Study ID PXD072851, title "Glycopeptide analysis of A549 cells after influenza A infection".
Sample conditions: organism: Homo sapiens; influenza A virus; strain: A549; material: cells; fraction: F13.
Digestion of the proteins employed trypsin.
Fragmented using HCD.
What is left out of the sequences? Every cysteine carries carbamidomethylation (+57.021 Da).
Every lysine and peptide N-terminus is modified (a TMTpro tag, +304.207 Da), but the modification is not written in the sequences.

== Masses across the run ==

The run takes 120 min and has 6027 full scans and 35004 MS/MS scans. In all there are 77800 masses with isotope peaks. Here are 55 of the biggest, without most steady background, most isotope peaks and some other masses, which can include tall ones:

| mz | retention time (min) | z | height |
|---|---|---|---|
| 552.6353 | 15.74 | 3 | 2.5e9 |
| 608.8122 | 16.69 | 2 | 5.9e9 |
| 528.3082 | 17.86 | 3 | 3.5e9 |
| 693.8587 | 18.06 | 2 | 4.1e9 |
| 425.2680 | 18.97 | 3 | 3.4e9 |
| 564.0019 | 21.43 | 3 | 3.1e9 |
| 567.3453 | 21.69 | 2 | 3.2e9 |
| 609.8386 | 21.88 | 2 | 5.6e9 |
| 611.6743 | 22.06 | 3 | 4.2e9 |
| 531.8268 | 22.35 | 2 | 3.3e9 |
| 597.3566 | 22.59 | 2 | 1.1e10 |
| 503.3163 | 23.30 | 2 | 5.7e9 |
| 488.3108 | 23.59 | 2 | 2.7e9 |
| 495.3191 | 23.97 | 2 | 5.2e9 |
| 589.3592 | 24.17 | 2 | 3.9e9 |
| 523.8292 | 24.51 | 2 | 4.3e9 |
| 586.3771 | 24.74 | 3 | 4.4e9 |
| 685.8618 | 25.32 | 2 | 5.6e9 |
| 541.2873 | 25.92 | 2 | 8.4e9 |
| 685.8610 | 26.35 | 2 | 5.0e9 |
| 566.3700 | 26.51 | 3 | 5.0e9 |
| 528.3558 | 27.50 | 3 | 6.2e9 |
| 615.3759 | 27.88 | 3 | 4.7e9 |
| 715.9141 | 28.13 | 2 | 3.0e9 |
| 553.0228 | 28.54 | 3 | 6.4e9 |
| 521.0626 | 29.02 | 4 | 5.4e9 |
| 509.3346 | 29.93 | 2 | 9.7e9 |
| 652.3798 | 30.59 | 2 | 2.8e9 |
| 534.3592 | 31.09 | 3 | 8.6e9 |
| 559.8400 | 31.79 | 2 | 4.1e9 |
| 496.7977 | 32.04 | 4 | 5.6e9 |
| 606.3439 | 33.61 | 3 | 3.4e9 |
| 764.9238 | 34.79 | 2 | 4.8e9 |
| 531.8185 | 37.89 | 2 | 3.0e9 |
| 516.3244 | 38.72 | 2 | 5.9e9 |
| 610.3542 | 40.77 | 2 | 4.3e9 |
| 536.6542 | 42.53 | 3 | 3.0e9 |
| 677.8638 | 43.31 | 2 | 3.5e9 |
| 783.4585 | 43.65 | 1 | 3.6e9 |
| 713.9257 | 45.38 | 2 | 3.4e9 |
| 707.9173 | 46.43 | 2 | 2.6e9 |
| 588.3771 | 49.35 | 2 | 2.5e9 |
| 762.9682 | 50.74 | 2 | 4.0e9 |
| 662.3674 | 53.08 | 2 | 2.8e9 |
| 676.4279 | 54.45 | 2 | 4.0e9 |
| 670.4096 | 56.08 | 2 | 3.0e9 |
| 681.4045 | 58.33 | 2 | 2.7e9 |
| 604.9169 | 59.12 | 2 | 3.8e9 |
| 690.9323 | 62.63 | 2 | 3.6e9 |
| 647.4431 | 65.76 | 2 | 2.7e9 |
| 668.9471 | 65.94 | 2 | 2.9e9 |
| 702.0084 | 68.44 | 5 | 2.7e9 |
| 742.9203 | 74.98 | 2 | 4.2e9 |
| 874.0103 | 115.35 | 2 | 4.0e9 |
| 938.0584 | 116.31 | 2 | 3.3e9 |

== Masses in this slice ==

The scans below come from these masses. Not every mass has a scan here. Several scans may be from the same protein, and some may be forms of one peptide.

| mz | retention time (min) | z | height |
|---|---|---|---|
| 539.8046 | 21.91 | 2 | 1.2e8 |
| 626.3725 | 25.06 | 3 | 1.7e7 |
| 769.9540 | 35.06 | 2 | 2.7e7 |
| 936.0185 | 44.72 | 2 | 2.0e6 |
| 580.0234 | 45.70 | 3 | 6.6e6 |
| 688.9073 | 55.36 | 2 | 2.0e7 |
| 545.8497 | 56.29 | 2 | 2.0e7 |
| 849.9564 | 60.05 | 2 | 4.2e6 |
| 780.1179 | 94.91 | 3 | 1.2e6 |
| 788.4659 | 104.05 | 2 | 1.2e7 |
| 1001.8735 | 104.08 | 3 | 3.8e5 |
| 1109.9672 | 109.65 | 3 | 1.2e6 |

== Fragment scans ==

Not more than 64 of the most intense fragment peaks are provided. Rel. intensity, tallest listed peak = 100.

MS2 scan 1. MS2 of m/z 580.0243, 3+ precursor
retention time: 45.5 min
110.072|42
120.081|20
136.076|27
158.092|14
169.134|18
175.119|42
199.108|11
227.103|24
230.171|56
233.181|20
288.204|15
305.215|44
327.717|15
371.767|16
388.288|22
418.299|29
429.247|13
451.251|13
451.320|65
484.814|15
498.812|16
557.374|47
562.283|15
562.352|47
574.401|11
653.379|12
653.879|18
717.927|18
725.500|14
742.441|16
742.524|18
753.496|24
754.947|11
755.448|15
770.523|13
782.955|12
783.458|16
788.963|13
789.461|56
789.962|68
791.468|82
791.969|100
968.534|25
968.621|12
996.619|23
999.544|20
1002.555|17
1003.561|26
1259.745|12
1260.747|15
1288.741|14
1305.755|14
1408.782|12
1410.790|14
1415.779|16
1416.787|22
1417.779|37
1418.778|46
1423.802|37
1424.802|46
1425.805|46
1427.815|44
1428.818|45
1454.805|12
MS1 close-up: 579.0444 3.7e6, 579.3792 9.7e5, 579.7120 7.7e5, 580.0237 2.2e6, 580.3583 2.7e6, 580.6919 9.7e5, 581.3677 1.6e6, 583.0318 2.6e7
Best match: IRPVPEYQK
Assignment confidence: 0.99
Competing matches: none in contention
From: Alkyldihydroxyacetonephosphate synthase, peroxisomal (AGPS, O00116)
Peak assignments:
110.072|42 [?]
120.081|20 [?]
136.076|27 [immonium Y]
158.092|14 [?]
169.134|18 [?]
175.119|42 [?]
199.108|11 [?]
227.103|24 [?]
230.171|56 [?]
233.181|20 [?]
288.204|15 [?]
305.215|44 [intact tag]
327.717|15 [b(3)-NH3²⁺]
371.767|16 [?]
388.288|22 [?]
418.299|29 [b(1)]
429.247|13 [?]
451.251|13 [?]
451.320|65 [y(1)]
484.814|15 [?]
498.812|16 [b(6)²⁺]
557.374|47 [b(2)-NH3]
562.283|15 [?]
562.352|47 [y(2)-NH3]
574.401|11 [b(2)]
653.379|12 [?]
653.879|18 [?]
717.927|18 [?]
725.500|14 [?]
742.441|16 [y(3)]
742.524|18 [a(4)]
753.496|24 [b(4)-NH3]
754.947|11 [?]
755.448|15 [?]
770.523|13 [b(4)]
782.955|12 [?]
783.458|16 [?]
788.963|13 [?]
789.461|56 [?]
789.962|68 [?]
791.468|82 [?]
791.969|100 [?]
968.534|25 [y(5)]
968.621|12 [a(6)]
996.619|23 [b(6)]
999.544|20 [?]
1002.555|17 [?]
1003.561|26 [?]
1259.745|12 [?]
1260.747|15 [?]
1288.741|14 [?]
1305.755|14 [?]
1408.782|12 [?]
1410.790|14 [?]
1415.779|16 [?]
1416.787|22 [?]
1417.779|37 [?]
1418.778|46 [?]
1423.802|37 [?]
1424.802|46 [?]
1425.805|46 [?]
1427.815|44 [?]
1428.818|45 [?]
1454.805|12 [?]

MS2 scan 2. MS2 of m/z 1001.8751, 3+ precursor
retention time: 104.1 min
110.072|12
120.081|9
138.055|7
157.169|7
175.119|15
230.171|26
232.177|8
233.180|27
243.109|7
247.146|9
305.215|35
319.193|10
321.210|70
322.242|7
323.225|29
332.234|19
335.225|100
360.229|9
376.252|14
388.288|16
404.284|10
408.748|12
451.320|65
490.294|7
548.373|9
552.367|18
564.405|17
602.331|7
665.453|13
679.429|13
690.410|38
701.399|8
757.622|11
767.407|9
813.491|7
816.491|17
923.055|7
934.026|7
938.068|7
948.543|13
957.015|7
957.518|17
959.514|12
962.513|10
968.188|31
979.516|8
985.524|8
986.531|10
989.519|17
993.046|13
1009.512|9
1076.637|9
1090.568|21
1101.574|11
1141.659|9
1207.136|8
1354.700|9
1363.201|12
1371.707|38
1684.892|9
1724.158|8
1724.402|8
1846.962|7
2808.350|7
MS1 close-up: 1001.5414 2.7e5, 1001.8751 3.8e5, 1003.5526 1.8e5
Best match: ASLNPSDTPPSVVNEDFLHDLK
Assignment confidence: 0.99
Competing matches: none in contention
From: Alkyldihydroxyacetonephosphate synthase, peroxisomal (AGPS, O00116)
Peak assignments:
110.072|12 [immonium H]
120.081|9 [immonium F]
138.055|7 [?]
157.169|7 [?]
175.119|15 [?]
230.171|26 [?]
232.177|8 [?]
233.180|27 [?]
243.109|7 [?]
247.146|9 [?]
305.215|35 [intact tag]
319.193|10 [?]
321.210|70 [?]
322.242|7 [?]
323.225|29 [?]
332.234|19 [?]
335.225|100 [?]
360.229|9 [?]
376.252|14 [b(1)]
388.288|16 [?]
404.284|10 [?]
408.748|12 [y(4)²⁺]
451.320|65 [y(1)]
490.294|7 [?]
548.373|9 [a(3)]
552.367|18 [?]
564.405|17 [y(2)]
602.331|7 [?]
665.453|13 [?]
679.429|13 [y(3)]
690.410|38 [b(4)]
701.399|8 [?]
757.622|11 [?]
767.407|9 [y(10)²⁺]
813.491|7 [?]
816.491|17 [y(4)]
923.055|7 [?]
934.026|7 [?]
938.068|7 [?]
948.543|13 [?]
957.015|7 [?]
957.518|17 [y(14)²⁺]
959.514|12 [?]
962.513|10 [?]
968.188|31 [?]
979.516|8 [?]
985.524|8 [?]
986.531|10 [?]
989.519|17 [b(7)]
993.046|13 [?]
1009.512|9 [?]
1076.637|9 [y(6)]
1090.568|21 [b(8)]
1101.574|11 [?]
1141.659|9 [?]
1207.136|8 [?]
1354.700|9 [?]
1363.201|12 [?]
1371.707|38 [b(11)]
1684.892|9 [?]
1724.158|8 [?]
1724.402|8 [?]
1846.962|7 [?]
2808.350|7 [?]

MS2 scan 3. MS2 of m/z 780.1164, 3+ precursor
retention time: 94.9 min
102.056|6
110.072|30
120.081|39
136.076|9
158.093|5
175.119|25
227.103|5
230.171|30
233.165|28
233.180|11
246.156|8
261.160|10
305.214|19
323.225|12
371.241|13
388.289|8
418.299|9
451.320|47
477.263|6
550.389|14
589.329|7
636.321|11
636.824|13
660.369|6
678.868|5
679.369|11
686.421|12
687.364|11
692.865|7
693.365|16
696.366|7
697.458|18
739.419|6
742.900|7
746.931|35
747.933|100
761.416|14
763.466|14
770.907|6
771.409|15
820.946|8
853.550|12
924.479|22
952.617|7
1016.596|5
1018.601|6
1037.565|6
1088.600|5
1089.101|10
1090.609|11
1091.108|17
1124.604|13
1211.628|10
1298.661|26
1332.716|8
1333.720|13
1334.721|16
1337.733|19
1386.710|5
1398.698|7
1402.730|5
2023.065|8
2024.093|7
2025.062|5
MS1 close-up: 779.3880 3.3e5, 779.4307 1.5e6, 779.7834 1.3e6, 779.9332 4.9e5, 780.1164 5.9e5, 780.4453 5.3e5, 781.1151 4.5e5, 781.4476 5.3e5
Best match: no peptide assigned

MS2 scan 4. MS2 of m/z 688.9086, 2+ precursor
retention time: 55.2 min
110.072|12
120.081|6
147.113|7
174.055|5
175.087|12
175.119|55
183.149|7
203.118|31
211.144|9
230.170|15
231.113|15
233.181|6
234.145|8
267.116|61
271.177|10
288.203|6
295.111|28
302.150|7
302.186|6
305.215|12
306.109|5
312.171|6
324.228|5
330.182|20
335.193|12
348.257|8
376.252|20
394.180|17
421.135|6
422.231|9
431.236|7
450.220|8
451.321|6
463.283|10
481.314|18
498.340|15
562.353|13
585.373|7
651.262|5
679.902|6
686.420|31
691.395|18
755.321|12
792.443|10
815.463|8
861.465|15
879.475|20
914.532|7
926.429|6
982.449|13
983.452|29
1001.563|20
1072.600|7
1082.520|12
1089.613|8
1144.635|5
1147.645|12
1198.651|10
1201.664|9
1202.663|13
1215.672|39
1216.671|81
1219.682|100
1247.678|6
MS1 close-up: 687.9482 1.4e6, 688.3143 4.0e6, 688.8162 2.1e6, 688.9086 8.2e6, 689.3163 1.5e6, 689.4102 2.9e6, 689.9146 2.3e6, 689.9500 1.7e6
Best match: ASVETSPLLR
Assignment confidence: 0.99
Competing matches: none in contention
From: Diphosphomevalonate decarboxylase (MVD, P53602)
Peak assignments:
110.072|12 [?]
120.081|6 [?]
147.113|7 [?]
174.055|5 [?]
175.087|12 [?]
175.119|55 [y(1)]
183.149|7 [?]
203.118|31 [?]
211.144|9 [?]
230.170|15 [?]
231.113|15 [?]
233.181|6 [?]
234.145|8 [?]
267.116|61 [?]
271.177|10 [y(2)-NH3]
288.203|6 [y(2)]
295.111|28 [?]
302.150|7 [?]
302.186|6 [?]
305.215|12 [intact tag]
306.109|5 [?]
312.171|6 [?]
324.228|5 [int. PLL]
330.182|20 [?]
335.193|12 [?]
348.257|8 [a(1)]
376.252|20 [b(1)]
394.180|17 [?]
421.135|6 [?]
422.231|9 [?]
431.236|7 [?]
450.220|8 [?]
451.321|6 [?]
463.283|10 [b(2)]
481.314|18 [y(4)-NH3]
498.340|15 [y(4)]
562.353|13 [b(3)]
585.373|7 [y(5)]
651.262|5 [?]
679.902|6 [precursor-H2O²⁺]
686.420|31 [y(6)]
691.395|18 [b(4)]
755.321|12 [?]
792.443|10 [b(5)]
815.463|8 [y(7)]
861.465|15 [b(6)-H2O]
879.475|20 [b(6)]
914.532|7 [y(8)]
926.429|6 [?]
982.449|13 [?]
983.452|29 [?]
1001.563|20 [y(9)]
1072.600|7 [?]
1082.520|12 [?]
1089.613|8 [b(8)]
1144.635|5 [?]
1147.645|12 [?]
1198.651|10 [?]
1201.664|9 [?]
1202.663|13 [?]
1215.672|39 [?]
1216.671|81 [?]
1219.682|100 [?]
1247.678|6 [?]

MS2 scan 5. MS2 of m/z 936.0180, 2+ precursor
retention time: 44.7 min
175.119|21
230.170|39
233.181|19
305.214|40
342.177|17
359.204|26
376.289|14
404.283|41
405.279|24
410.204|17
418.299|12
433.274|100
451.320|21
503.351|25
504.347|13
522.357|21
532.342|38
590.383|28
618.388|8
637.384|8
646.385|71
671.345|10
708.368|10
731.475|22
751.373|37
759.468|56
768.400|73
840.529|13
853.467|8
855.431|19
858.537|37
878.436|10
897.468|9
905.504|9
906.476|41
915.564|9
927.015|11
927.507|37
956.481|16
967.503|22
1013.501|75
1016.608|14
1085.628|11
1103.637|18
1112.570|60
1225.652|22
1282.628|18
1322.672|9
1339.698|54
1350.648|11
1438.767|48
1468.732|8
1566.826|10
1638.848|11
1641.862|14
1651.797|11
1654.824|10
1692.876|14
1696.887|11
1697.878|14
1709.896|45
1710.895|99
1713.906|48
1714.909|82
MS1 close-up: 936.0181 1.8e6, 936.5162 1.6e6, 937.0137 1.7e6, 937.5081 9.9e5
Best match: QVNIVGTSPPSQPSR
Assignment confidence: 0.99
Competing matches: none in contention
From: Protein sidekick-2 (SDK2, Q58EX2)
Peak assignments:
175.119|21 [y(1)]
230.170|39 [?]
233.181|19 [?]
305.214|40 [intact tag]
342.177|17 [y(3)-NH3]
359.204|26 [y(3)]
376.289|14 [?]
404.283|41 [?]
405.279|24 [a(1)]
410.204|17 [int. PPSQ]
418.299|12 [?]
433.274|100 [b(1)]
451.320|21 [?]
503.351|25 [?]
504.347|13 [a(2)]
522.357|21 [?]
532.342|38 [b(2)]
590.383|28 [?]
618.388|8 [a(3)]
637.384|8 [?]
646.385|71 [b(3)]
671.345|10 [y(6)]
708.368|10 [?]
731.475|22 [a(4)]
751.373|37 [y(7)-NH3]
759.468|56 [b(4)]
768.400|73 [y(7)]
840.529|13 [b(5)-H2O]
853.467|8 [?]
855.431|19 [y(8)]
858.537|37 [b(5)]
878.436|10 [?]
897.468|9 [?]
905.504|9 [?]
906.476|41 [?]
915.564|9 [b(6)]
927.015|11 [precursor-H2O²⁺]
927.507|37 [precursor-NH3²⁺]
956.481|16 [y(9)]
967.503|22 [?]
1013.501|75 [y(10)]
1016.608|14 [b(7)]
1085.628|11 [b(8)-H2O]
1103.637|18 [b(8)]
1112.570|60 [y(11)]
1225.652|22 [y(12)]
1282.628|18 [?]
1322.672|9 [y(13)-NH3]
1339.698|54 [y(13)]
1350.648|11 [?]
1438.767|48 [y(14)]
1468.732|8 [?]
1566.826|10 [?]
1638.848|11 [?]
1641.862|14 [?]
1651.797|11 [?]
1654.824|10 [?]
1692.876|14 [?]
1696.887|11 [?]
1697.878|14 [?]
1709.896|45 [?]
1710.895|99 [?]
1713.906|48 [?]
1714.909|82 [?]

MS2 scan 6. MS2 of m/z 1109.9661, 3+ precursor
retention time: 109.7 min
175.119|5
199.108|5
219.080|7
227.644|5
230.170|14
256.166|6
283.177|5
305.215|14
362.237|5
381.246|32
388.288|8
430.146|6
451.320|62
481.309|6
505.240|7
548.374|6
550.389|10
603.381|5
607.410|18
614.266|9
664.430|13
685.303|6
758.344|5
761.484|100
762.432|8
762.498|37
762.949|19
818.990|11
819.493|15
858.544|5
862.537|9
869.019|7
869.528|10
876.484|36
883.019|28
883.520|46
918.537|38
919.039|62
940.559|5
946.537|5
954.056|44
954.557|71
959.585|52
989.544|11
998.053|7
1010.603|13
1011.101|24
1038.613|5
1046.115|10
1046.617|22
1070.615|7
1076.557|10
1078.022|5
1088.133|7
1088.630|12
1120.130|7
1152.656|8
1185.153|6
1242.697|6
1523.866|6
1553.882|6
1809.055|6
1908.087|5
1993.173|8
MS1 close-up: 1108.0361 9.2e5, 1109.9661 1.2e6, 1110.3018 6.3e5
Best match: GLQVRPAPLSAELQAALAM[Oxidation]EPTPGGVK via the M+2 peak
Assignment confidence: 0.95
Competing matches: none in contention
From: Diphosphomevalonate decarboxylase (MVD, P53602)
Peak assignments:
175.119|5 [?]
199.108|5 [int. PT]
219.080|7 [int. AM[Oxidation]]
227.644|5 [?]
230.170|14 [?]
256.166|6 [int. AAL]
283.177|5 [?]
305.215|14 [intact tag]
362.237|5 [b(1)]
381.246|32 [y(5)²⁺]
388.288|8 [?]
430.146|6 [?]
451.320|62 [y(1)]
481.309|6 [?]
505.240|7 [?]
548.374|6 [?]
550.389|10 [y(2)]
603.381|5 [b(3)]
607.410|18 [y(3)]
614.266|9 [?]
664.430|13 [y(4)]
685.303|6 [?]
758.344|5 [?]
761.484|100 [y(5)]
762.432|8 [?]
762.498|37 [?]
762.949|19 [?]
818.990|11 [b(13)²⁺]
819.493|15 [b(13)²⁺ 13C]
858.544|5 [b(5)]
862.537|9 [y(6)]
869.019|7 [?]
869.528|10 [?]
876.484|36 [?]
883.019|28 [b(14)²⁺]
883.520|46 [b(14)²⁺ 13C]
918.537|38 [b(15)²⁺]
919.039|62 [b(15)²⁺ 13C]
940.559|5 [?]
946.537|5 [?]
954.056|44 [b(16)²⁺]
954.557|71 [b(16)²⁺ 13C]
959.585|52 [y(7)]
989.544|11 [?]
998.053|7 [?]
1010.603|13 [b(17)²⁺]
1011.101|24 [b(17)²⁺ 13C]
1038.613|5 [?]
1046.115|10 [b(18)²⁺]
1046.617|22 [b(18)²⁺ 13C]
1070.615|7 [y(8)-H2O]
1076.557|10 [?]
1078.022|5 [?]
1088.133|7 [?]
1088.630|12 [y(8)]
1120.130|7 [?]
1152.656|8 [?]
1185.153|6 [?]
1242.697|6 [y(10)-CH4SO]
1523.866|6 [?]
1553.882|6 [?]
1809.055|6 [?]
1908.087|5 [?]
1993.173|8 [?]

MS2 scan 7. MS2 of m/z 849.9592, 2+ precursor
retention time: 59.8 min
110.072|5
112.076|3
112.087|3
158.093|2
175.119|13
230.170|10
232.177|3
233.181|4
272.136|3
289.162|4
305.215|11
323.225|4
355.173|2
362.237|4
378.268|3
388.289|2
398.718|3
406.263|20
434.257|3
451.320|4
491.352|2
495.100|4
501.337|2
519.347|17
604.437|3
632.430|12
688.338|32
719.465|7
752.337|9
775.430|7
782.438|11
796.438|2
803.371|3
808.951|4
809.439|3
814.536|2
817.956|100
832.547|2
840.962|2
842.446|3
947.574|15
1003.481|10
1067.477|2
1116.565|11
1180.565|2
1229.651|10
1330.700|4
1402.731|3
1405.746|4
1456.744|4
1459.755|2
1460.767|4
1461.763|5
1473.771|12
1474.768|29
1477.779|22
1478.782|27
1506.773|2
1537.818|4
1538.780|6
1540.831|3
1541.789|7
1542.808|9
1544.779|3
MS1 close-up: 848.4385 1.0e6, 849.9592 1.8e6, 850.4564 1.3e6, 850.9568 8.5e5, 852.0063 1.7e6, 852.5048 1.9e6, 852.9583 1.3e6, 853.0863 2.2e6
Best match: TIISLDTSQM[Oxidation]NR
Assignment confidence: 0.99
Competing matches: none in contention
From: Alkyldihydroxyacetonephosphate synthase, peroxisomal (AGPS, O00116)
Peak assignments:
110.072|5 [?]
112.076|3 [?]
112.087|3 [immonium R-NH3]
158.093|2 [y(1)-NH3]
175.119|13 [y(1)]
230.170|10 [?]
232.177|3 [?]
233.181|4 [?]
272.136|3 [y(2)-NH3]
289.162|4 [y(2)]
305.215|11 [intact tag]
323.225|4 [?]
355.173|2 [?]
362.237|4 [?]
378.268|3 [a(1)]
388.289|2 [?]
398.718|3 [?]
406.263|20 [b(1)]
434.257|3 [?]
451.320|4 [?]
491.352|2 [a(2)]
495.100|4 [?]
501.337|2 [b(2)-H2O]
519.347|17 [b(2)]
604.437|3 [a(3)]
632.430|12 [b(3)]
688.338|32 [y(6)-CH4SO]
719.465|7 [b(4)]
752.337|9 [y(6)]
775.430|7 [?]
782.438|11 [?]
796.438|2 [?]
803.371|3 [y(7)-CH4SO]
808.951|4 [?]
809.439|3 [?]
814.536|2 [b(5)-H2O]
817.956|100 [precursor-CH4SO²⁺]
832.547|2 [b(5)]
840.962|2 [?]
842.446|3 [?]
947.574|15 [b(6)]
1003.481|10 [y(9)-CH4SO]
1067.477|2 [y(9)]
1116.565|11 [y(10)-CH4SO]
1180.565|2 [y(10)]
1229.651|10 [y(11)-CH4SO]
1330.700|4 [?]
1402.731|3 [?]
1405.746|4 [?]
1456.744|4 [?]
1459.755|2 [?]
1460.767|4 [?]
1461.763|5 [?]
1473.771|12 [?]
1474.768|29 [?]
1477.779|22 [?]
1478.782|27 [?]
1506.773|2 [b(11)-H2O]
1537.818|4 [?]
1538.780|6 [?]
1540.831|3 [?]
1541.789|7 [?]
1542.808|9 [?]
1544.779|3 [?]

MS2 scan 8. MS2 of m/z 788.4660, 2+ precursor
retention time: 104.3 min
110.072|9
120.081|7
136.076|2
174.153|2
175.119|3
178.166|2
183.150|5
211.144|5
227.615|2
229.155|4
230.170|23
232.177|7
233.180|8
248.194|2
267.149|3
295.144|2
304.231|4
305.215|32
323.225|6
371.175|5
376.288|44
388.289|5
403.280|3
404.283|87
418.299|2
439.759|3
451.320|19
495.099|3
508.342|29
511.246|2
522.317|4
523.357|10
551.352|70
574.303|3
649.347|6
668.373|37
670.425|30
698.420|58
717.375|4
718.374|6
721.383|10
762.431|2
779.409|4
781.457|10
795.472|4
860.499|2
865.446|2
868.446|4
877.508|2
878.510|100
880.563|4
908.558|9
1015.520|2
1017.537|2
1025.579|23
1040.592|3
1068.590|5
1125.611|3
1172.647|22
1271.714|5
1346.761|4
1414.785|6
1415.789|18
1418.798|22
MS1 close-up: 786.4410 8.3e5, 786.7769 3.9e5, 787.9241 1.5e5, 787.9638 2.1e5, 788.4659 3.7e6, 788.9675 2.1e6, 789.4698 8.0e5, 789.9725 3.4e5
Best match: VFFPLCGK
Assignment confidence: 0.99
Competing matches: none in contention
From: Thiopurine S-methyltransferase (TPMT, P51580)
Peak assignments:
110.072|9 [?]
120.081|7 [immonium F]
136.076|2 [?]
174.153|2 [?]
175.119|3 [?]
178.166|2 [?]
183.150|5 [int. PL-CO]
211.144|5 [int. PL]
227.615|2 [?]
229.155|4 [?]
230.170|23 [?]
232.177|7 [?]
233.180|8 [?]
248.194|2 [?]
267.149|3 [int. FF-CO]
295.144|2 [int. FF]
304.231|4 [?]
305.215|32 [intact tag]
323.225|6 [?]
371.175|5 [int. PLC]
376.288|44 [a(1)]
388.289|5 [?]
403.280|3 [?]
404.283|87 [b(1)]
418.299|2 [?]
439.759|3 [y(5)²⁺]
451.320|19 [y(1)]
495.099|3 [?]
508.342|29 [y(2)]
511.246|2 [?]
522.317|4 [?]
523.357|10 [a(2)]
551.352|70 [b(2)]
574.303|3 [?]
649.347|6 [?]
668.373|37 [y(3)]
670.425|30 [a(3)]
698.420|58 [b(3)]
717.375|4 [?]
718.374|6 [?]
721.383|10 [?]
762.431|2 [?]
779.409|4 [?]
781.457|10 [y(4)]
795.472|4 [b(4)]
860.499|2 [?]
865.446|2 [?]
868.446|4 [?]
877.508|2 [?]
878.510|100 [y(5)]
880.563|4 [a(5)]
908.558|9 [b(5)]
1015.520|2 [?]
1017.537|2 [?]
1025.579|23 [y(6)]
1040.592|3 [a(6)]
1068.590|5 [b(6)]
1125.611|3 [b(7)]
1172.647|22 [y(7)]
1271.714|5 [?]
1346.761|4 [?]
1414.785|6 [?]
1415.789|18 [?]
1418.798|22 [?]

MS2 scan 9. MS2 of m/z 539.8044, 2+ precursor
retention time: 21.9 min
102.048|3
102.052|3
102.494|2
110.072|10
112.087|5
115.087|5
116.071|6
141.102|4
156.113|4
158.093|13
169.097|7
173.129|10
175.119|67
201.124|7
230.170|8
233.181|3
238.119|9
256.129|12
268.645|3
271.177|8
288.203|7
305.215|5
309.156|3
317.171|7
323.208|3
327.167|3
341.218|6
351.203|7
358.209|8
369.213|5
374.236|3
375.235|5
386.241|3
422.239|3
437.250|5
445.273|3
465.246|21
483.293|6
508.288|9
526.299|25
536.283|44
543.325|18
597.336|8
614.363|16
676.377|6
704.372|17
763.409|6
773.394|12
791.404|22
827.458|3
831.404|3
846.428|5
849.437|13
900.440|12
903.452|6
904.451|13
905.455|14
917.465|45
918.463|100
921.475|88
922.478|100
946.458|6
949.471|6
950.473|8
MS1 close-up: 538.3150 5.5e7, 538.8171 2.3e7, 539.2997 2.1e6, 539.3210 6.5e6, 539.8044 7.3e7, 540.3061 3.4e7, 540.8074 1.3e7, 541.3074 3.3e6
Best match: CAPASIR
Assignment confidence: 0.99
Competing matches: none in contention
From: Alkyldihydroxyacetonephosphate synthase, peroxisomal (AGPS, O00116)
Peak assignments:
102.048|3 [?]
102.052|3 [?]
102.494|2 [?]
110.072|10 [?]
112.087|5 [immonium R-NH3]
115.087|5 [?]
116.071|6 [?]
141.102|4 [?]
156.113|4 [?]
158.093|13 [y(1)-NH3]
169.097|7 [?]
173.129|10 [?]
175.119|67 [y(1)]
201.124|7 [?]
230.170|8 [?]
233.181|3 [?]
238.119|9 [int. PAS-H2O]
256.129|12 [int. PAS]
268.645|3 [?]
271.177|8 [y(2)-NH3]
288.203|7 [y(2)]
305.215|5 [intact tag]
309.156|3 [?]
317.171|7 [?]
323.208|3 [?]
327.167|3 [int. APAS]
341.218|6 [?]
351.203|7 [?]
358.209|8 [y(3)-NH3]
369.213|5 [int. PASI]
374.236|3 [?]
375.235|5 [y(3)]
386.241|3 [?]
422.239|3 [?]
437.250|5 [a(1)]
445.273|3 [?]
465.246|21 [b(1)]
483.293|6 [?]
508.288|9 [a(2)]
526.299|25 [y(5)-NH3]
536.283|44 [b(2)]
543.325|18 [y(5)]
597.336|8 [y(6)-NH3]
614.363|16 [y(6)]
676.377|6 [a(4)]
704.372|17 [b(4)]
763.409|6 [a(5)]
773.394|12 [b(5)-H2O]
791.404|22 [b(5)]
827.458|3 [?]
831.404|3 [?]
846.428|5 [?]
849.437|13 [?]
900.440|12 [?]
903.452|6 [?]
904.451|13 [?]
905.455|14 [?]
917.465|45 [?]
918.463|100 [?]
921.475|88 [?]
922.478|100 [?]
946.458|6 [?]
949.471|6 [?]
950.473|8 [?]

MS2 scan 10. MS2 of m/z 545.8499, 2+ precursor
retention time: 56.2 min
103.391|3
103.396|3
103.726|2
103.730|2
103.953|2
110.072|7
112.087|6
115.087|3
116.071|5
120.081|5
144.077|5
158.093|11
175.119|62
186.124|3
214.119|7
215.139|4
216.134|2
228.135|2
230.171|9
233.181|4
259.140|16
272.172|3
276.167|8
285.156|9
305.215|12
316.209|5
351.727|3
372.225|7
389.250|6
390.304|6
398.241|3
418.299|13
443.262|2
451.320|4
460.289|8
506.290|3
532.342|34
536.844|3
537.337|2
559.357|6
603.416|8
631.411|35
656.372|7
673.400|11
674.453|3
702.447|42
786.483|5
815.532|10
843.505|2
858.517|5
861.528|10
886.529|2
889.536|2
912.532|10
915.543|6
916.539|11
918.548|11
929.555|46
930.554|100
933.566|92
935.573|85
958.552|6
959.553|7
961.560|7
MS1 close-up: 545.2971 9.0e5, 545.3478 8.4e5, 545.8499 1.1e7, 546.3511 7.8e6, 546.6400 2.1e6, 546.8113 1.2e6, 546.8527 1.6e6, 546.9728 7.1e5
Best match: LNVALTR
Assignment confidence: 0.60
Competing matches: LNVAITR - 0.35
From: Regulator of nonsense transcripts 1 (UPF1, Q92900) (or a close relative)
Peak assignments (first sequence):
103.391|3 [?]
103.396|3 [?]
103.726|2 [?]
103.730|2 [?]
103.953|2 [?]
110.072|7 [?]
112.087|6 [immonium R-NH3]
115.087|3 [?]
116.071|5 [?]
120.081|5 [?]
144.077|5 [?]
158.093|11 [y(1)-NH3]
175.119|62 [y(1)]
186.124|3 [?]
214.119|7 [?]
215.139|4 [?]
216.134|2 [?]
228.135|2 [?]
230.171|9 [?]
233.181|4 [?]
259.140|16 [y(2)-NH3]
272.172|3 [?]
276.167|8 [y(2)]
285.156|9 [int. NVA]
305.215|12 [intact tag]
316.209|5 [?]
351.727|3 [?]
372.225|7 [y(3)-NH3]
389.250|6 [y(3)]
390.304|6 [a(1)]
398.241|3 [int. NVAL]
418.299|13 [b(1)]
443.262|2 [y(4)-NH3]
451.320|4 [?]
460.289|8 [y(4)]
506.290|3 [?]
532.342|34 [b(2)]
536.844|3 [precursor-H2O²⁺]
537.337|2 [precursor-NH3²⁺]
559.357|6 [y(5)]
603.416|8 [a(3)]
631.411|35 [b(3)]
656.372|7 [y(6)-NH3]
673.400|11 [y(6)]
674.453|3 [a(4)]
702.447|42 [b(4)]
786.483|5 [?]
815.532|10 [b(5)]
843.505|2 [?]
858.517|5 [?]
861.528|10 [?]
886.529|2 [?]
889.536|2 [?]
912.532|10 [?]
915.543|6 [?]
916.539|11 [?]
918.548|11 [?]
929.555|46 [?]
930.554|100 [?]
933.566|92 [?]
935.573|85 [?]
958.552|6 [?]
959.553|7 [?]
961.560|7 [?]

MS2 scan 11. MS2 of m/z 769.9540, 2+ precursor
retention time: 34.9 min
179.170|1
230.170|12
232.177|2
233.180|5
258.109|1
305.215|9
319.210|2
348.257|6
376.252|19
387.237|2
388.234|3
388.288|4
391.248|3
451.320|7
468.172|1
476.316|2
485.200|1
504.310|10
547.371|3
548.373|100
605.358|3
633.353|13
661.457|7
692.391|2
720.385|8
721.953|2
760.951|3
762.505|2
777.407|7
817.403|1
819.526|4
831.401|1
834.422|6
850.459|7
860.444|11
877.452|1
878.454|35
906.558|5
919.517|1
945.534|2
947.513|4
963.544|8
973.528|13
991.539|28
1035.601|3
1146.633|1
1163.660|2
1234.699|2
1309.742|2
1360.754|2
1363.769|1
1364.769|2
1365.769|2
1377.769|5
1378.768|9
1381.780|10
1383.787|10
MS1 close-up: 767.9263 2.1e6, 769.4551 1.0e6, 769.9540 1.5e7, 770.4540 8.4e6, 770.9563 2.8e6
Best match: AQESGTIPK
Assignment confidence: 0.99
Competing matches: none in contention
From: Alkyldihydroxyacetonephosphate synthase, peroxisomal (AGPS, O00116)
Peak assignments:
179.170|1 [?]
230.170|12 [?]
232.177|2 [?]
233.180|5 [?]
258.109|1 [int. QE]
305.215|9 [intact tag]
319.210|2 [?]
348.257|6 [a(1)]
376.252|19 [b(1)]
387.237|2 [?]
388.234|3 [?]
388.288|4 [?]
391.248|3 [?]
451.320|7 [y(1)]
468.172|1 [?]
476.316|2 [a(2)]
485.200|1 [?]
504.310|10 [b(2)]
547.371|3 [?]
548.373|100 [y(2)]
605.358|3 [a(3)]
633.353|13 [b(3)]
661.457|7 [y(3)]
692.391|2 [a(4)]
720.385|8 [b(4)]
721.953|2 [?]
760.951|3 [precursor-H2O²⁺]
762.505|2 [y(4)]
777.407|7 [b(5)]
817.403|1 [?]
819.526|4 [y(5)]
831.401|1 [?]
834.422|6 [?]
850.459|7 [a(6)]
860.444|11 [b(6)-H2O]
877.452|1 [?]
878.454|35 [b(6)]
906.558|5 [y(6)]
919.517|1 [?]
945.534|2 [?]
947.513|4 [?]
963.544|8 [a(7)]
973.528|13 [b(7)-H2O]
991.539|28 [b(7)]
1035.601|3 [y(7)]
1146.633|1 [y(8)-NH3]
1163.660|2 [y(8)]
1234.699|2 [?]
1309.742|2 [?]
1360.754|2 [?]
1363.769|1 [?]
1364.769|2 [?]
1365.769|2 [?]
1377.769|5 [?]
1378.768|9 [?]
1381.780|10 [?]
1383.787|10 [?]

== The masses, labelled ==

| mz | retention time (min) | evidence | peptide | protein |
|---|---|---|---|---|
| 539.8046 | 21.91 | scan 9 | CAPASIR | AGPS |
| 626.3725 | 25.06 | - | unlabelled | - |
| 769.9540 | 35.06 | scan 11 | AQESGTIPK | AGPS |
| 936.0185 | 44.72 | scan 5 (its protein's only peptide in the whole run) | QVNIVGTSPPSQPSR | SDK2 (rests on one peptide) |
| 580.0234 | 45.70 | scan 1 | IRPVPEYQK | AGPS |
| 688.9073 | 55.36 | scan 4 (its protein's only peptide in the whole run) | ASVETSPLLR | MVD (rests on one peptide) |
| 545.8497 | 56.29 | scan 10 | LNVALTR (I or L uncertain) | UPF1 (or a close relative) |
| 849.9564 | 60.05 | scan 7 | TIISLDTSQM[Oxidation]NR | AGPS |
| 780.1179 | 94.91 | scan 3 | unlabelled | - |
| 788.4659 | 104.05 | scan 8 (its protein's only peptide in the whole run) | VFFPLCGK | TPMT (rests on one peptide) |
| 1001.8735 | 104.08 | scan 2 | ASLNPSDTPPSVVNEDFLHDLK | AGPS |
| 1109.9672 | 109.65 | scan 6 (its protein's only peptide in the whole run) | GLQVRPAPLSAELQAALAM[Oxidation]EPTPGGVK via the M+2 peak | MVD (rests on one peptide) |

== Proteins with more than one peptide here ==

- Scans 1, 2, 7, 9 and 11: 5 peptides of Alkyldihydroxyacetonephosphate synthase, peroxisomal (AGPS, O00116). These scans cover residues 77-85, 148-169, 254-265, 381-389 and 413-419 of its 658 residues.
- Scans 4 and 6: 2 peptides of Diphosphomevalonate decarboxylase (MVD, P53602). These scans cover residues 217-226 and 342-368 of its 400 residues.